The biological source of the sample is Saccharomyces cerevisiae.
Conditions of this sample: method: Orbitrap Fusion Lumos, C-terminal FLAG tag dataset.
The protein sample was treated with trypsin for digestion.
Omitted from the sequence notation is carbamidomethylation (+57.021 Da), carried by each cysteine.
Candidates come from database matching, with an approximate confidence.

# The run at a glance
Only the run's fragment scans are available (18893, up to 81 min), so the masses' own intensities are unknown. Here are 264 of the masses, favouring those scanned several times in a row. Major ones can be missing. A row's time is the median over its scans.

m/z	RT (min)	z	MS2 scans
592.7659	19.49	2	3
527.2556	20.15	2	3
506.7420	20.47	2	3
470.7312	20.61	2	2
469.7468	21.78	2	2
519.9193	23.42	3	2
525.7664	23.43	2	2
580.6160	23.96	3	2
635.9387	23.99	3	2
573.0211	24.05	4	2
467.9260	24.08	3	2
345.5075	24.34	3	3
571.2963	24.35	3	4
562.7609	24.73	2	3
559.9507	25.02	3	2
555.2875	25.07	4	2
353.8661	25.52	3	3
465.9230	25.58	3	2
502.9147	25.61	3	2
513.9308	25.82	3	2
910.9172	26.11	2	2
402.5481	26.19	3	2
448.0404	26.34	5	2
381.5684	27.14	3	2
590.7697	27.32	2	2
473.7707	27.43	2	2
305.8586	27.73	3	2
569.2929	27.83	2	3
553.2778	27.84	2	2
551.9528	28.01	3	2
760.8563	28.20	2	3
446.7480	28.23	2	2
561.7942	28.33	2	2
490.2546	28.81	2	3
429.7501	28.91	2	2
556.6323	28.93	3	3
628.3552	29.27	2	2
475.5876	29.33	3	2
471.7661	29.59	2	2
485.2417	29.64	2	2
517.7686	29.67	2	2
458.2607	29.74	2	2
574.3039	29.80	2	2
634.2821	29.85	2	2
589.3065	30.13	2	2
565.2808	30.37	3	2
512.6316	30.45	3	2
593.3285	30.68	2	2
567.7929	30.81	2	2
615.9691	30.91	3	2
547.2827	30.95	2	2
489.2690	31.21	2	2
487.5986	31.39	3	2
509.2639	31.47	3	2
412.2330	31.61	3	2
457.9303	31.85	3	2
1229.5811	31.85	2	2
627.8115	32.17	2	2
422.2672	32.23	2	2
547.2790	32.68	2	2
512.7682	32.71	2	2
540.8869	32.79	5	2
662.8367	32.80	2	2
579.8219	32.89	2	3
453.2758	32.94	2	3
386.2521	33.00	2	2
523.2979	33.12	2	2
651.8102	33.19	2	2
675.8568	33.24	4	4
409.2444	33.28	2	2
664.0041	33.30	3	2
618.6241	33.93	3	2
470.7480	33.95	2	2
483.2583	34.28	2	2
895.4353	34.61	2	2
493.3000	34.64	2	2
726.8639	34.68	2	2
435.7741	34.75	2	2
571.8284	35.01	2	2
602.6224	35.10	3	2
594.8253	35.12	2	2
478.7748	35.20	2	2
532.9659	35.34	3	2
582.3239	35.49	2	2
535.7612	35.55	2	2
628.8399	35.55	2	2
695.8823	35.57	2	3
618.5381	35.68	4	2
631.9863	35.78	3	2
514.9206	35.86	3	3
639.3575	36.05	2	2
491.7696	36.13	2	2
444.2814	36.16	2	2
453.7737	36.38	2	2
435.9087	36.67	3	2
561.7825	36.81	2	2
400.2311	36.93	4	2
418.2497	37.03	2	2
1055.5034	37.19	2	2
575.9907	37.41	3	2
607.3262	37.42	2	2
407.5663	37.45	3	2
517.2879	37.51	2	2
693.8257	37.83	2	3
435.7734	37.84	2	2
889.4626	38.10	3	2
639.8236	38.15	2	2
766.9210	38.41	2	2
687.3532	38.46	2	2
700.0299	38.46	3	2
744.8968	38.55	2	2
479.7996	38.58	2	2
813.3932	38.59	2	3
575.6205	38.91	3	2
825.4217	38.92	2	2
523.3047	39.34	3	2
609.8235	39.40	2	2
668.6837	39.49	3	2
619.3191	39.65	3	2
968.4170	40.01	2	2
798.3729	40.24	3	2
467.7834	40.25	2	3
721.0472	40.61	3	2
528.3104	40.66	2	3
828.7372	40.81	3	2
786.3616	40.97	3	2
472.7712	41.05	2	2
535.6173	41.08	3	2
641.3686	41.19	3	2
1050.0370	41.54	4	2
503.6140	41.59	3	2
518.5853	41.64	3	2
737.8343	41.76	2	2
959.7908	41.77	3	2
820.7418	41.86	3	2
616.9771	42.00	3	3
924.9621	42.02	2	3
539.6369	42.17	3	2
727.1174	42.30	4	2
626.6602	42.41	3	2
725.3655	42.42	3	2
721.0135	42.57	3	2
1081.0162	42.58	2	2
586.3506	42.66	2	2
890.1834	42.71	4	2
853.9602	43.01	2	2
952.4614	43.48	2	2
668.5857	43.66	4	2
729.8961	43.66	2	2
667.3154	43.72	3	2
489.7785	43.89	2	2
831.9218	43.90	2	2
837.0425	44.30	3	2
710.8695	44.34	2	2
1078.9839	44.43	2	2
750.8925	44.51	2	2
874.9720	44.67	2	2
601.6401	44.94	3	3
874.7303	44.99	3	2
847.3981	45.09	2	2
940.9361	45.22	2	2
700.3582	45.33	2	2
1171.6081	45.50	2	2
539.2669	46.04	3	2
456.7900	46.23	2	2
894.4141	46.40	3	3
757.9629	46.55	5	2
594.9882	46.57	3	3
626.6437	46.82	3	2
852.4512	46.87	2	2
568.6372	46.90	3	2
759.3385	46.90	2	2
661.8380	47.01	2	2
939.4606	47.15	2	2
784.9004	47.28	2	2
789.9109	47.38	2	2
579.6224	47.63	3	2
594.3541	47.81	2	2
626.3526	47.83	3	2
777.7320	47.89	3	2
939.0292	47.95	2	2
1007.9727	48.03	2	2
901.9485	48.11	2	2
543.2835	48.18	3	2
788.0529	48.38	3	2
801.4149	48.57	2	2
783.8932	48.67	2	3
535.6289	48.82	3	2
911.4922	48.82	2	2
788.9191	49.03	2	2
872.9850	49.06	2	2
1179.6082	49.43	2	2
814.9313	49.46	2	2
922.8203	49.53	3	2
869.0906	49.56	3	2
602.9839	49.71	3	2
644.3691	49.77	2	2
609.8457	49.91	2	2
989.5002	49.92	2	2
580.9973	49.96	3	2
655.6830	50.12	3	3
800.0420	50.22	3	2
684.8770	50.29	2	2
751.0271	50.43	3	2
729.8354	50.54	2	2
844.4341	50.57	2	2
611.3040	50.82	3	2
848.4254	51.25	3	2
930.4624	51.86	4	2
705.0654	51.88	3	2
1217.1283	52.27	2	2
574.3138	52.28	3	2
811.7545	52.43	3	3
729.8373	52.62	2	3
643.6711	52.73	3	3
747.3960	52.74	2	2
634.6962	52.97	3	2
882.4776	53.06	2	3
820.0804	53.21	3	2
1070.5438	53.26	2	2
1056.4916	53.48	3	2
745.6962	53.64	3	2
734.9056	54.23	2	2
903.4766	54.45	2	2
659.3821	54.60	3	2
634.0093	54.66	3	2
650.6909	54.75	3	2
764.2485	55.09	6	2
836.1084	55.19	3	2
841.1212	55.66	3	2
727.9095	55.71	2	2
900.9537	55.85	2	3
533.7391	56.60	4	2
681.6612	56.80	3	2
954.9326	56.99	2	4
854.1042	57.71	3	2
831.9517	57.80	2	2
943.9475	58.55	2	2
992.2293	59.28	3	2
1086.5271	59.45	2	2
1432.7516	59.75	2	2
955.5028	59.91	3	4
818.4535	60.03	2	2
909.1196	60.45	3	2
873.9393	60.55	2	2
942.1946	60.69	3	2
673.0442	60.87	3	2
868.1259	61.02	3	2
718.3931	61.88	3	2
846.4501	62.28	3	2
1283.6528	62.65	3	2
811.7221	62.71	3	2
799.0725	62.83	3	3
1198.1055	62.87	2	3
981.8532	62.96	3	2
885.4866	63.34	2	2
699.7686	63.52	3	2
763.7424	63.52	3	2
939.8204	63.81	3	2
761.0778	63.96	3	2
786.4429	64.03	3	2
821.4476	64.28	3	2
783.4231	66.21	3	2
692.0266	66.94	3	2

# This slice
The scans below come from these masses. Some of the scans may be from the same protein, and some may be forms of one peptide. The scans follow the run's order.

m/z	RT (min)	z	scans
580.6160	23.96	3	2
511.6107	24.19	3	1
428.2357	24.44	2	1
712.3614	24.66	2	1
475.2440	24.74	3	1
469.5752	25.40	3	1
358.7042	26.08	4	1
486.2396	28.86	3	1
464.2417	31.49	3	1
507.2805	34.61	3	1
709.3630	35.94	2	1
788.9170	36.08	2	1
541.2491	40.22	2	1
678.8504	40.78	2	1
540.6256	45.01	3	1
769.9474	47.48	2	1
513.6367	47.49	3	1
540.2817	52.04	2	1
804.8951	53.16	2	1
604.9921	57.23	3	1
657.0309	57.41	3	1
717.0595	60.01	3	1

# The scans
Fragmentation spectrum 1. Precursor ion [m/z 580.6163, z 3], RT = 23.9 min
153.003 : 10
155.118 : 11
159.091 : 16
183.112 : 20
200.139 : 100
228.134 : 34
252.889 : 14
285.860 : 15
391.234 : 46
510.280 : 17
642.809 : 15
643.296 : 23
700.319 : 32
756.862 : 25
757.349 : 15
Best hit: NLIDSSDTQTHHPFK
Chance of being right: 90%
Close rivals: none found
Source protein: Mitochondrial RNA-splicing protein MRS3 (MRS3, P10566)
Labelled peaks:
200.139: a2
228.134: b2
391.234: y3
642.809: y11 2+
700.319: y12 2+
756.862: y13 2+

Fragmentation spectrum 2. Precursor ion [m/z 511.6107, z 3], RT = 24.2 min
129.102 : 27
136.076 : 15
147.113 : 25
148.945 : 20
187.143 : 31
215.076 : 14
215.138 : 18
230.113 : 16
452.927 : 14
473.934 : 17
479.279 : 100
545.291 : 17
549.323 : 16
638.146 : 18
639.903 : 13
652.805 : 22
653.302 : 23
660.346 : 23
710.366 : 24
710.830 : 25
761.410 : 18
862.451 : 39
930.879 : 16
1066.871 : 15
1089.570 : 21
Best hit: LTTQNITKEDLEK
Chance of being right: 99%
Close rivals: none found
Source protein: Rab guanine nucleotide exchange factor SEC2 (SEC2, P17065)
Labelled peaks:
129.102: y1-H2O
147.113: y1
187.143: a2
215.138: b2
545.291: y9 2+
710.366: y12 2+
761.410: y6
862.451: y7
1089.570: y9

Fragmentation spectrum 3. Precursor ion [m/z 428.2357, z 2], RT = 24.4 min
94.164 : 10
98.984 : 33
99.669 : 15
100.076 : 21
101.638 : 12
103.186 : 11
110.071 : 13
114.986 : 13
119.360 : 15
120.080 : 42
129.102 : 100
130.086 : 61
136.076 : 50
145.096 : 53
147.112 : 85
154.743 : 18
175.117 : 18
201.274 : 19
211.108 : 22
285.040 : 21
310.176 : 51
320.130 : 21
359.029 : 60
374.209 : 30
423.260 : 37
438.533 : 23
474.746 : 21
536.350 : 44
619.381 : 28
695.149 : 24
Best hit: ATM[+15.9949]LLYK
Chance of being right: 99%
Close rivals: none found
Source protein: RNA exonuclease 4 (REX4, Q08237)
Labelled peaks:
129.102: y1-H2O
130.086: y1-NH3
136.076: immonium Y
145.096: a2
147.112: y1
310.176: y2
320.130: b3
374.209: int(M[+15.9949]LL)
423.260: y3
536.350: y4
619.381: y5-CH4SO

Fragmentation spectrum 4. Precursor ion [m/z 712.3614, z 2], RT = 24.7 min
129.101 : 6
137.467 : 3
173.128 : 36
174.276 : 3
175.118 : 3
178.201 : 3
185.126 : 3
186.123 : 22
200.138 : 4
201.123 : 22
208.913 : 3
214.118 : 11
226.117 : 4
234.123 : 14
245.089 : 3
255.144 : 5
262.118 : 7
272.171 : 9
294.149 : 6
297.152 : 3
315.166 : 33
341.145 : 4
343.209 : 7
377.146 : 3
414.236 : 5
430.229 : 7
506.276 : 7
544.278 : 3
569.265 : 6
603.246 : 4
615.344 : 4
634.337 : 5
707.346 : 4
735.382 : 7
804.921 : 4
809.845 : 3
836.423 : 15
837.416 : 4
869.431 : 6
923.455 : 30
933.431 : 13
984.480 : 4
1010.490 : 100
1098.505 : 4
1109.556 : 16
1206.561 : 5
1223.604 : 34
Best hit: TVNVSSTTQYAPR
Chance of being right: 99%
Close rivals: none found
Source protein: RNA exonuclease 4 (REX4, Q08237)
Labelled peaks:
173.128: a2
175.118: y1
186.123: int(VN-CO)
201.123: b2
214.118: int(VN)
255.144: y2-NH3
272.171: y2
297.152: b3-H2O
315.166: b3
343.209: y3
414.236: b4
506.276: y4
634.337: y5
735.382: y6
836.423: y7
923.455: y8
1010.490: y9
1109.556: y10
1206.561: y11-NH3
1223.604: y11

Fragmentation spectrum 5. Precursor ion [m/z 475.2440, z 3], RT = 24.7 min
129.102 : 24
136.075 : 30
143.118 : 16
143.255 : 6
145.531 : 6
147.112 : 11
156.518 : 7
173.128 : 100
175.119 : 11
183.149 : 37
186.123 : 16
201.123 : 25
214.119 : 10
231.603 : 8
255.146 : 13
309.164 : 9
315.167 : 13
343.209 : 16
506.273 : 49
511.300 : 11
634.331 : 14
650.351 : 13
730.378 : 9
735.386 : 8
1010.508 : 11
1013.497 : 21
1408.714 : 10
Same neutral mass as scan 4, in a different charge state and at about the same time. Recurring here: scan 4's b2, b3, y1, y3, y4, y5 and y6.
Best hit: TVNVSSTTQYAPR
Chance of being right: 99%
Close rivals: none found
Source protein: RNA exonuclease 4 (REX4, Q08237)
Labelled peaks:
136.075: immonium Y
173.128: a2
175.119: y1
186.123: int(VN-CO)
201.123: b2
214.119: int(VN)
255.146: y2-NH3
315.167: b3
343.209: y3
506.273: y4
634.331: y5
735.386: y6

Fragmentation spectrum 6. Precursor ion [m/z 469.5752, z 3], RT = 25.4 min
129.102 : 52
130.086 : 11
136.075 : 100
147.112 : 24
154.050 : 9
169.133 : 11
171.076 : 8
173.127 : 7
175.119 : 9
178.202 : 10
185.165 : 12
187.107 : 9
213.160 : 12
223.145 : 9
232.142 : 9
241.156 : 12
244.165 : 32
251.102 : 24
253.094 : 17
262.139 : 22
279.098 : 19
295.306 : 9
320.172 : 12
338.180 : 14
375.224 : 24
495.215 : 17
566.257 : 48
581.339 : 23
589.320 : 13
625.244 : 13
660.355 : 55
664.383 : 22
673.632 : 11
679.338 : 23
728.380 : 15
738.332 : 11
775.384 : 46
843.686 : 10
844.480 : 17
Best hit: HDLEALM[+15.9949]LSHPK
Chance of being right: 99%
Close rivals: none found
Source protein: RNA exonuclease 4 (REX4, Q08237)
Labelled peaks:
129.102: y1-H2O
130.086: y1-NH3
147.112: y1
244.165: y2
253.094: b2
338.180: a3
495.215: b4
566.257: b5
581.339: y5
679.338: b6
728.380: y6

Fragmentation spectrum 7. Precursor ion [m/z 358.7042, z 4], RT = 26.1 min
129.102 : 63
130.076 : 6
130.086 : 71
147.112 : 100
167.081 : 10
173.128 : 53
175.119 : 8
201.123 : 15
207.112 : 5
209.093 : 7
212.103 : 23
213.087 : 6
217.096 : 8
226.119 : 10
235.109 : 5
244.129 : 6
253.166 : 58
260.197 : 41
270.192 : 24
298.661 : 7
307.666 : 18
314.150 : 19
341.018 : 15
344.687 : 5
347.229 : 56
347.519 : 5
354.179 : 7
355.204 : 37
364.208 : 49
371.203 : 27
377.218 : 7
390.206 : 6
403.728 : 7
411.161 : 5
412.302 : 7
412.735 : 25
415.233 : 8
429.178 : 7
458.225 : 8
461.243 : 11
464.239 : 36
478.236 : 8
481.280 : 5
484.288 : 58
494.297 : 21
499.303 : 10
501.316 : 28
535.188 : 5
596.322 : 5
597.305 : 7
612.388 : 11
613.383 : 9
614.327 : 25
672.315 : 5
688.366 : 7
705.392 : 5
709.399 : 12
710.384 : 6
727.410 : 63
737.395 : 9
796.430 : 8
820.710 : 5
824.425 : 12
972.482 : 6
Best hit: IRVDKDPNFSIK
Chance of being right: 99%
Close rivals: none found
Source protein: DnaJ homolog 1, mitochondrial (MDJ1, P35191)
Labelled peaks:
129.102: y1-H2O
130.086: y1-NH3
147.112: y1
173.128: int(SI-CO)
201.123: int(SI)
207.112: int(FS-CO)
212.103: int(PN)
213.087: int(DP)
217.096: int(FS-H2O)
235.109: int(FS)
244.129: int(DK)
253.166: b2-NH3
260.197: y2
270.192: b2
344.687: y6-NH3 2+
347.229: y3
355.204: b6-H2O 2+
364.208: b6 2+
371.203: int(RVD)
403.728: b7-H2O 2+
412.735: b7 2+
458.225: int(VDKD)
461.243: b8-NH3 2+
484.288: b4
494.297: y4
612.388: b5
688.366: y6-NH3
705.392: y6
709.399: b6-H2O
710.384: b6-NH3
727.410: b6

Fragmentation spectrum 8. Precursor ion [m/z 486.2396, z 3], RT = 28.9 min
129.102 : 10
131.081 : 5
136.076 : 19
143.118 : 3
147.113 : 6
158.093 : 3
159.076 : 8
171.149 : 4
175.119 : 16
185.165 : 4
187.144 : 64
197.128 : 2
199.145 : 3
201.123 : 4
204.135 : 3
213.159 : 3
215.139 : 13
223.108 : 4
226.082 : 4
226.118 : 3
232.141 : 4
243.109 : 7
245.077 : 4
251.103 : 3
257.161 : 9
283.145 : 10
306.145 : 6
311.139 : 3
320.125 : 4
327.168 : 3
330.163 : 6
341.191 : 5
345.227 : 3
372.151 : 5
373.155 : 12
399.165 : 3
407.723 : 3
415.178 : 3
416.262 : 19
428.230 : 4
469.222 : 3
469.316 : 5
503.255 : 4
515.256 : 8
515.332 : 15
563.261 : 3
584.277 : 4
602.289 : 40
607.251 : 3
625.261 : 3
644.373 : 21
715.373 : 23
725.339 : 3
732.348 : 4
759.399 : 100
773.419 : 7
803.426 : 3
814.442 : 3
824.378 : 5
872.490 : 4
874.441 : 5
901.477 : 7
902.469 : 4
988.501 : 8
Best hit: TGFYSSVISSSHGK
Chance of being right: 99%
Close rivals: none found
Source protein: Pre-rRNA-processing protein RIX1 (RIX1, P38883)
Labelled peaks:
129.102: y1-H2O
131.081: a2
136.076: immonium Y
147.113: y1
159.076: b2
204.135: y2
306.145: b3
341.191: y3
399.165: int(SSSH)
407.723: y8 2+
428.230: y4
515.256: y5
584.277: y6-H2O
602.289: y6
625.261: b6-H2O
715.373: y7
814.442: y8
901.477: y9
988.501: y10

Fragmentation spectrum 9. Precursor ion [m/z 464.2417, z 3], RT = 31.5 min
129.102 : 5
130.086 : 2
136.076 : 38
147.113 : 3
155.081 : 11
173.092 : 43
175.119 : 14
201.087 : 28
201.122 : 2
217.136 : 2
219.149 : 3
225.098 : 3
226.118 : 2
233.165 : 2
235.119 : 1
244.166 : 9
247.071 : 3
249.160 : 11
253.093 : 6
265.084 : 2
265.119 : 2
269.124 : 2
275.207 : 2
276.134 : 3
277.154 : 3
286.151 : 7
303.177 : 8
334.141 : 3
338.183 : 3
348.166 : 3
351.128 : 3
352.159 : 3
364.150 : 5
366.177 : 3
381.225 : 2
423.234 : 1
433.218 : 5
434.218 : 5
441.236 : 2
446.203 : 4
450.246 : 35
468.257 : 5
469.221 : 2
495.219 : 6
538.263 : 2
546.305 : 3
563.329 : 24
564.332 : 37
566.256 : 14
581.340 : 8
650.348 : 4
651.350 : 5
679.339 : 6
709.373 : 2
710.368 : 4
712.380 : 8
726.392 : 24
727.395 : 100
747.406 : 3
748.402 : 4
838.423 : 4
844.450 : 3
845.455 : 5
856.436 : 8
Against scan 6, the neutral mass is about 16.00 Da lighter. The peaks in common include scan 6's b2, b4, b5, b6, y1, y2 and y5. Shifted by that mass: scan 6's y6 to 712.380.
Best hit: HDLEALMLSHPK
Chance of being right: 99%
Close rivals: none found
Source protein: RNA exonuclease 4 (REX4, Q08237)
Labelled peaks:
129.102: y1-H2O
130.086: y1-NH3
147.113: y1
225.098: a2
226.118: y4-NH3 2+
244.166: y2
253.093: b2
338.183: a3
348.166: b3-H2O
366.177: b3
381.225: y3
450.246: y4-H2O
468.257: y4
469.221: int(MLSH)
495.219: b4
538.263: a5
563.329: y5-H2O
566.256: b5
581.340: y5
651.350: a6
679.339: b6
712.380: y6

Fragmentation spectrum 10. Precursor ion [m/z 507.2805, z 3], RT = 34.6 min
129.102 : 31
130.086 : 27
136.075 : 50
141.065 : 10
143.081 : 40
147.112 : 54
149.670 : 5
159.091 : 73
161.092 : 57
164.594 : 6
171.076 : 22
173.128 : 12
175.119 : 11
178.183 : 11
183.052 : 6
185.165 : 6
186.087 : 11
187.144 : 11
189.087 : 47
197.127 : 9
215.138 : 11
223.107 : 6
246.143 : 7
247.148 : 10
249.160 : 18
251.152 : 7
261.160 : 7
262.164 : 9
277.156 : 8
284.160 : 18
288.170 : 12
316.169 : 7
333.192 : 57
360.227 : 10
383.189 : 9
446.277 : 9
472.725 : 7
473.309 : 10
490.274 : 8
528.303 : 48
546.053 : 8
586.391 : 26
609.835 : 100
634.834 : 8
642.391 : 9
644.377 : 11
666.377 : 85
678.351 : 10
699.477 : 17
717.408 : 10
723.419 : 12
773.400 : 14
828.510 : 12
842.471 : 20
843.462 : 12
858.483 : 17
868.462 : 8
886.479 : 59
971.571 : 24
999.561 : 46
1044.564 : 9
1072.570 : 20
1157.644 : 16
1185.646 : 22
Best hit: STLYGRPTPTLWK
Chance of being right: 99%
Close rivals: none found
Source protein: Vacuolar basic amino acid transporter 4 (VBA4, Q04602)
Labelled peaks:
129.102: y1-H2O
130.086: y1-NH3
136.075: immonium Y
147.112: y1
159.091: immonium W
161.092: a2
171.076: b2-H2O
187.144: int(TL-CO)
189.087: b2
197.127: int(TL-H2O)
215.138: int(TL)
249.160: int(LY-CO)
277.156: int(LY)
284.160: b3-H2O
316.169: y2-NH3
333.192: y2
446.277: y3
490.274: int(LYGR)
528.303: y9 2+
609.835: y10 2+
644.377: y5
666.377: y11 2+
678.351: b6
842.471: y7

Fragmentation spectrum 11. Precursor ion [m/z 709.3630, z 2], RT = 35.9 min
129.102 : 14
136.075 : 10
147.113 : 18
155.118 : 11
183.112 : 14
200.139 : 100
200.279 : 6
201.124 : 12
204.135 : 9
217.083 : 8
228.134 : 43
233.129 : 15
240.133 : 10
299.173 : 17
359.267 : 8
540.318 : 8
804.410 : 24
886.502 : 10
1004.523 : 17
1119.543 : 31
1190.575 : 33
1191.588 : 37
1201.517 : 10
Best hit: NLADSIDSDQLVK
Chance of being right: 99%
Close rivals: none found
Source protein: Protein HSH49 (HSH49, Q99181)
Labelled peaks:
129.102: y1-H2O
147.113: y1
183.112: int(SI-H2O)
200.139: a2
201.124: int(SI)
228.134: b2
299.173: b3
359.267: y3
804.410: y7
1004.523: y9
1119.543: y10
1190.575: y11
1191.588: y11 isotope

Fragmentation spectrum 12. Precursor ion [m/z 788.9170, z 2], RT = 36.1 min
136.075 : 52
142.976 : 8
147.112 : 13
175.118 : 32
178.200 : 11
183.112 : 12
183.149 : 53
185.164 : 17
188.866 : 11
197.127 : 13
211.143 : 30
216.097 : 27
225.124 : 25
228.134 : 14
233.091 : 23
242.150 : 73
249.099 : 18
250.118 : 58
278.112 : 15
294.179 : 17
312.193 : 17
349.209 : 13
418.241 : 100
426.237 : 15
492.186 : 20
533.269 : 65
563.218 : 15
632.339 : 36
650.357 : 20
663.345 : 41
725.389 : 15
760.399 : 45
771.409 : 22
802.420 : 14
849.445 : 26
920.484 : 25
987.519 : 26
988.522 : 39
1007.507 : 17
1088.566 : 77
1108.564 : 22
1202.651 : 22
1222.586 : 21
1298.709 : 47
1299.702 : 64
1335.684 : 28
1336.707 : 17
Best hit: IQLNTSASVWQTTK
Chance of being right: 99%
Close rivals: none found
Source protein: Mitochondrial RNA-splicing protein MRS3 (MRS3, P10566)
Labelled peaks:
147.112: y1
225.124: b2-NH3
242.150: b2
349.209: y3
663.345: y5
849.445: y7
920.484: y8
1007.507: y9
1108.564: y10
1222.586: y11
1335.684: y12

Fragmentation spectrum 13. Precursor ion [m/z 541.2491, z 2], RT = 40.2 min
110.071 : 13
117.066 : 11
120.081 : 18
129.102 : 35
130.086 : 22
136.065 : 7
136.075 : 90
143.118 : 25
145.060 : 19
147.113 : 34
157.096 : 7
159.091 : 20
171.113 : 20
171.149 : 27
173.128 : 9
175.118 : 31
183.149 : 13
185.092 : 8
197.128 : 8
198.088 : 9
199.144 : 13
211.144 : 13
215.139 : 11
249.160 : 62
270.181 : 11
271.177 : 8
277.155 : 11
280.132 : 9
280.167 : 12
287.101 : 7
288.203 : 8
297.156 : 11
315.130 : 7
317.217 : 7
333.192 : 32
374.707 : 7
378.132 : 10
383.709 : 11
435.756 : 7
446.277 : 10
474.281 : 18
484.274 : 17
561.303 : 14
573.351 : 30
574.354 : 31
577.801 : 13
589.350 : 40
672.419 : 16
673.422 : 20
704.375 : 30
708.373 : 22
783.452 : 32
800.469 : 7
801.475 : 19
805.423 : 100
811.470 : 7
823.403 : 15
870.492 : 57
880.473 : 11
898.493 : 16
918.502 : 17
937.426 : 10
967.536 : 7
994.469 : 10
Best hit: SGNDFDLWK
Chance of being right: 99%
Close rivals: none found
Source protein: Pre-rRNA-processing protein RIX1 (RIX1, P38883)
Labelled peaks:
117.066: a2
120.081: immonium F
129.102: y1-H2O
130.086: y1-NH3
145.060: b2
147.113: y1
159.091: immonium W
333.192: y2
446.277: y3
561.303: y4
708.373: y5
823.403: y6
937.426: y7
994.469: y8

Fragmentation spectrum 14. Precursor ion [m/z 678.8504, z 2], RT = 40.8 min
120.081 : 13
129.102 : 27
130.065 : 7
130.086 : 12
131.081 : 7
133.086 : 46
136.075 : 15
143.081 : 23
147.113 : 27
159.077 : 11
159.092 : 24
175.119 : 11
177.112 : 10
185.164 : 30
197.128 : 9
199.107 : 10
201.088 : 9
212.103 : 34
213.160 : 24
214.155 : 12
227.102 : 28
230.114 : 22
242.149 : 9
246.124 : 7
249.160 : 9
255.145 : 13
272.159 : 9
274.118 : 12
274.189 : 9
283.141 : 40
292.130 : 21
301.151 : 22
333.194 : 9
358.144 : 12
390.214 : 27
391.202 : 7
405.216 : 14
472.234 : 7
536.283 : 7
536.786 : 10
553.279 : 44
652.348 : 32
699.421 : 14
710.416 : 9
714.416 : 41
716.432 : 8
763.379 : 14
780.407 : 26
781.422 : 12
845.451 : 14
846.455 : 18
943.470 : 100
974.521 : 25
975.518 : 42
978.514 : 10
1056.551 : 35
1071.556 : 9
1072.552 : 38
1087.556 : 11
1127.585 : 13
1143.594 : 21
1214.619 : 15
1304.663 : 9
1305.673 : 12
Best hit: AASAIYQVYGWK
Chance of being right: 99%
Close rivals: none found
Source protein: Mitochondrial RNA-splicing protein MRS3 (MRS3, P10566)
Labelled peaks:
129.102: y1-H2O
130.086: y1-NH3
131.081: int(AS-CO)
136.075: immonium Y
143.081: b2
147.113: y1
159.077: int(AS)
159.092: immonium W
212.103: b3-H2O
230.114: b3
272.159: int(SAI)
283.141: b4-H2O
292.130: int(YQ)
301.151: b4
333.194: y2
390.214: y3
405.216: int(IYQ)
472.234: y7 2+
553.279: y4
652.348: y5
763.379: y6-NH3
780.407: y6
943.470: y7
1056.551: y8
1127.585: y9
1214.619: y10

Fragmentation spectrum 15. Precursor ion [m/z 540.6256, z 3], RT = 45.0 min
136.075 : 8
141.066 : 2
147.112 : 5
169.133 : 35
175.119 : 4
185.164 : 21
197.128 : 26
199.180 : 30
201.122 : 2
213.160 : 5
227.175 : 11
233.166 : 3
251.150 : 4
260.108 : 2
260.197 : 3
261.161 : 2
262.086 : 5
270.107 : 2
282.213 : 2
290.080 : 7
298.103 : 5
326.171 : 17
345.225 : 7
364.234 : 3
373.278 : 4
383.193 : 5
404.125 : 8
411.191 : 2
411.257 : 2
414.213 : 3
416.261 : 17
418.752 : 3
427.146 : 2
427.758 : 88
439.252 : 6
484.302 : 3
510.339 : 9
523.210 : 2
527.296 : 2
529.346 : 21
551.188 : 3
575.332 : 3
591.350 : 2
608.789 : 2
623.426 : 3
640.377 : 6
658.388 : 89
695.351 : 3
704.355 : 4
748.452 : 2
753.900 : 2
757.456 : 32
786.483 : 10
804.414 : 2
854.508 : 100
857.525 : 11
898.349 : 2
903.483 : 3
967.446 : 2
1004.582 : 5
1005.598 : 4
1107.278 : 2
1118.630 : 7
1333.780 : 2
Best hit: LVCENFAYLHLLK
Chance of being right: 90%
Close rivals: none found
Source protein: Pre-rRNA-processing protein RIX1 (RIX1, P38883)
Labelled peaks:
136.075: immonium Y
147.112: y1
185.164: a2
213.160: b2
260.197: y2
373.278: y3
510.339: y4
623.426: y5
695.351: y11-H2O 2+
704.355: y11 2+
753.900: y12 2+
786.483: y6
857.525: y7
1004.582: y8
1118.630: y9

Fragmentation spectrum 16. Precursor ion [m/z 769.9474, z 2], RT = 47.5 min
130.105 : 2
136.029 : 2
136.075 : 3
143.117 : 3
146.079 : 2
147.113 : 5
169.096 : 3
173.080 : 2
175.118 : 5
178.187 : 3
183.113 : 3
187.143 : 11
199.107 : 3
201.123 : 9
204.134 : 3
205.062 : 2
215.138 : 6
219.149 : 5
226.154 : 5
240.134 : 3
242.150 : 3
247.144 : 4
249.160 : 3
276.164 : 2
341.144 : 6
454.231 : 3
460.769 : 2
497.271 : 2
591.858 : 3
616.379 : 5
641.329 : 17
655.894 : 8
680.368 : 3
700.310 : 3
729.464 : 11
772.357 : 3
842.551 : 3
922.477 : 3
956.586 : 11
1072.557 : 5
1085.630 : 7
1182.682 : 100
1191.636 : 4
Best hit: DIKPENILLNITR
Chance of being right: 99%
Close rivals: none found
Source protein: DNA damage response protein kinase DUN1 (DUN1, P39009)
Labelled peaks:
175.118: y1
187.143: int(IT-CO)
201.123: a2
215.138: int(IT)
226.154: int(KP)
276.164: y2
341.144: int(PEN)
454.231: int(PENI)
616.379: y5
655.894: y11 2+
729.464: y6
842.551: y7
956.586: y8
1085.630: y9
1182.682: y10

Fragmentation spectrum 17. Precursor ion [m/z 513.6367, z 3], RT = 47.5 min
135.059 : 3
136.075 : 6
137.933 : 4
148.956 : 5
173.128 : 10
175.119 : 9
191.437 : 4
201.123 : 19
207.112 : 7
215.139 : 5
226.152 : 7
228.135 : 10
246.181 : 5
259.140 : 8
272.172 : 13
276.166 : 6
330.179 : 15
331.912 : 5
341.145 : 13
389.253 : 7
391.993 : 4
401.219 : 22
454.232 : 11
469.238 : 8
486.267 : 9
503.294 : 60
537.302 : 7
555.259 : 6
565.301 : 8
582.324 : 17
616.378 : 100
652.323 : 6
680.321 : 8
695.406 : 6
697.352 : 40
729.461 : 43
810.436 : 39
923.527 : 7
Same neutral mass as scan 16, at another charge and at about the same time. Recurring here: scan 16's y1, y2, y5 and y6.
Best hit: DIKPENILLNITR
Chance of being right: 99%
Close rivals: none found
Source protein: DNA damage response protein kinase DUN1 (DUN1, P39009)
Labelled peaks:
175.119: y1
201.123: a2
215.139: int(IT)
228.135: int(NI)
259.140: y2-NH3
276.166: y2
341.145: int(PEN)
389.253: y3
454.232: int(PENI)
469.238: int(KPEN)
486.267: y4-NH3
503.294: y4
565.301: b5-H2O
616.378: y5
680.321: b6-NH3
697.352: b6
729.461: y6
810.436: b7
923.527: b8

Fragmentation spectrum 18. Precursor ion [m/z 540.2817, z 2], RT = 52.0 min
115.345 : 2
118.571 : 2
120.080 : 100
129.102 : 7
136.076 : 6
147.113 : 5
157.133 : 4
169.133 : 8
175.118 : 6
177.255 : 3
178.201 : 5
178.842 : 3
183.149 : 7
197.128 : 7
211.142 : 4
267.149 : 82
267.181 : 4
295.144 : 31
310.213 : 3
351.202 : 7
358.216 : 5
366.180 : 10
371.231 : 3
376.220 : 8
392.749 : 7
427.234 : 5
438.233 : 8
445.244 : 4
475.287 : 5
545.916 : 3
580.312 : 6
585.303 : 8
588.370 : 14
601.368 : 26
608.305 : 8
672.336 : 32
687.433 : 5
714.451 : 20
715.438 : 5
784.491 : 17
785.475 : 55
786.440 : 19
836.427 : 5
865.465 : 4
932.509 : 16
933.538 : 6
Best hit: FFISFSGFK
Chance of being right: 99%
Close rivals: none found
Source protein: Family of serine hydrolases 3 (FSH3, Q99369)
Labelled peaks:
120.080: immonium F
129.102: y1-H2O
147.113: y1
267.149: a2
295.144: b2
351.202: y3
438.233: y4
585.303: y5
672.336: y6

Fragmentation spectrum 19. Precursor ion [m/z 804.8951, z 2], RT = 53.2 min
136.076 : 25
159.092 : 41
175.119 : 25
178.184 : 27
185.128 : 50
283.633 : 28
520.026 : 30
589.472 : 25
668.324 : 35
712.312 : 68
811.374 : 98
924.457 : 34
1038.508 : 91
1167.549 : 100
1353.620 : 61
Best hit: IAAWENIVECTFR
Chance of being right: 99%
Close rivals: none found
Source protein: Y' element ATP-dependent helicase YJL225C (YJL225C, P40889) (or a close relative)
Labelled peaks:
159.092: immonium W
175.119: y1
185.128: b2
712.312: y5
811.374: y6
924.457: y7
1038.508: y8
1167.549: y9
1353.620: y10

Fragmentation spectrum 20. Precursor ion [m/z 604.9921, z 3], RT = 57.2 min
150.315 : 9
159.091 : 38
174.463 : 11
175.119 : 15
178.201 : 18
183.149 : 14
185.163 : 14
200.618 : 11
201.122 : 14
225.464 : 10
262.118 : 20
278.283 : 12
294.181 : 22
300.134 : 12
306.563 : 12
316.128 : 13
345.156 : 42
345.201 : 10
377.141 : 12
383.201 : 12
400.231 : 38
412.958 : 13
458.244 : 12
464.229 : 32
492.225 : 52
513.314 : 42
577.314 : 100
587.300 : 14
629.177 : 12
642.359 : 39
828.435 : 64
Best hit: LDFNAPLTLWEIPQR
Chance of being right: 90%
Close rivals: none found
Source protein: Pre-rRNA-processing protein RIX1 (RIX1, P38883)
Labelled peaks:
159.091: immonium W
175.119: y1
200.618: y3 2+
201.122: a2
383.201: y3-NH3
400.231: y3
513.314: y4
642.359: y5
828.435: y6

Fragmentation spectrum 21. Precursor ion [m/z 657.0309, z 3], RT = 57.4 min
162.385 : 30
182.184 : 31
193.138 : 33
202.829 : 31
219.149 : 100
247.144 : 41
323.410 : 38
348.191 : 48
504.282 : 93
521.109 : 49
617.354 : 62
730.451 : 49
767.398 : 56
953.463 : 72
Best hit: VPLGGINSLCEVLLGVSNK
Chance of being right: 60%
Close rivals: none found
Source protein: Pre-rRNA-processing protein RIX1 (RIX1, P38883), if the peptide is right
Labelled peaks:
348.191: y3
504.282: y5
617.354: y6
730.451: y7

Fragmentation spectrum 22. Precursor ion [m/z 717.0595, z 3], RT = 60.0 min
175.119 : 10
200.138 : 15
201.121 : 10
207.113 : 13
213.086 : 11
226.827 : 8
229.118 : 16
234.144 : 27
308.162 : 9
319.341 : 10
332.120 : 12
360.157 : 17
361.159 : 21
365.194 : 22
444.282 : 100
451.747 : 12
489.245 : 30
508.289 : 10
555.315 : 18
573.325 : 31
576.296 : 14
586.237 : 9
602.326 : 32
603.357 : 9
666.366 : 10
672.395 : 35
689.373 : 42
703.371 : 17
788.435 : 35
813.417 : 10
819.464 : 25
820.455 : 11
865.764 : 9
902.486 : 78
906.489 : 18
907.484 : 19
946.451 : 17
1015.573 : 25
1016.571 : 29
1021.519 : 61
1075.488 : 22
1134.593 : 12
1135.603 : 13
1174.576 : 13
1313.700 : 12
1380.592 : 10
Best hit: VQHPNIVNLLDSFVEPISK
Chance of being right: 99%
Close rivals: none found
Source protein: DNA damage response protein kinase DUN1 (DUN1, P39009)
Labelled peaks:
200.138: a2
229.118: int(LD)
234.144: y2
365.194: b3
444.282: y4
451.747: b8 2+
508.289: b9 2+
555.315: y5-H2O
573.325: y5
576.296: b5
672.395: y6
689.373: b6
788.435: b7
819.464: y7
902.486: b8
906.489: y8
1015.573: b9
1016.571: b9 isotope
1021.519: y9
1134.593: y10
1135.603: y10 isotope
1313.700: b12-NH3

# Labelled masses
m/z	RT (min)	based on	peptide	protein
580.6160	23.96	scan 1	NLIDSSDTQTHHPFK	MRS3
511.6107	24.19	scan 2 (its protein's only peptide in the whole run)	LTTQNITKEDLEK	SEC2 (rests on one peptide)
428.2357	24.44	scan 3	ATM[+15.9949]LLYK	REX4
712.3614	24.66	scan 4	TVNVSSTTQYAPR	REX4
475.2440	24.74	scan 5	TVNVSSTTQYAPR	REX4
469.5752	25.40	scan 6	HDLEALM[+15.9949]LSHPK	REX4
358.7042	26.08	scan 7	IRVDKDPNFSIK	MDJ1
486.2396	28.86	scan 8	TGFYSSVISSSHGK	RIX1
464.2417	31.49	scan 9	HDLEALMLSHPK	REX4
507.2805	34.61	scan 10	STLYGRPTPTLWK	VBA4
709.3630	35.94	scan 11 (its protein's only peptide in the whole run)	NLADSIDSDQLVK	HSH49 (rests on one peptide)
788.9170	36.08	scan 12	IQLNTSASVWQTTK	MRS3
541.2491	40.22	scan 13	SGNDFDLWK	RIX1
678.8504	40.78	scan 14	AASAIYQVYGWK	MRS3
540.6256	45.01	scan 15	LVCENFAYLHLLK	RIX1
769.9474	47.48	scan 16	DIKPENILLNITR	DUN1
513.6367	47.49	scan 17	DIKPENILLNITR	DUN1
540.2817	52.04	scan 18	FFISFSGFK	FSH3
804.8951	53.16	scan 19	IAAWENIVECTFR	YJL225C (or a close relative)
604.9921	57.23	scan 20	LDFNAPLTLWEIPQR	RIX1
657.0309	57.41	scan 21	VPLGGINSLCEVLLGVSNK (uncertain)	RIX1, if the peptide is right
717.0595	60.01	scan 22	VQHPNIVNLLDSFVEPISK	DUN1

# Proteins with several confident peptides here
- Scans 1, 12 and 14: 3 peptides of Mitochondrial RNA-splicing protein MRS3 (MRS3, P10566). These scans cover residues 118-132, 158-171 and 269-280 of its 314 residues.
- Scans 3, 4, 5, 6 and 9: 3 peptides of RNA exonuclease 4 (REX4, Q08237). These scans cover residues 39-51, 208-219 and 268-274 of its 289 residues.
- Scans 8, 13, 15 and 20: 4 peptides of Pre-rRNA-processing protein RIX1 (RIX1, P38883). These scans cover residues 58-66, 101-114, 208-220 and 298-312 of its 763 residues. Scan 21 may belong here too.
- Scans 16, 17 and 22: 2 peptides of DNA damage response protein kinase DUN1 (DUN1, P39009). These scans cover residues 255-273 and 328-340 of its 513 residues.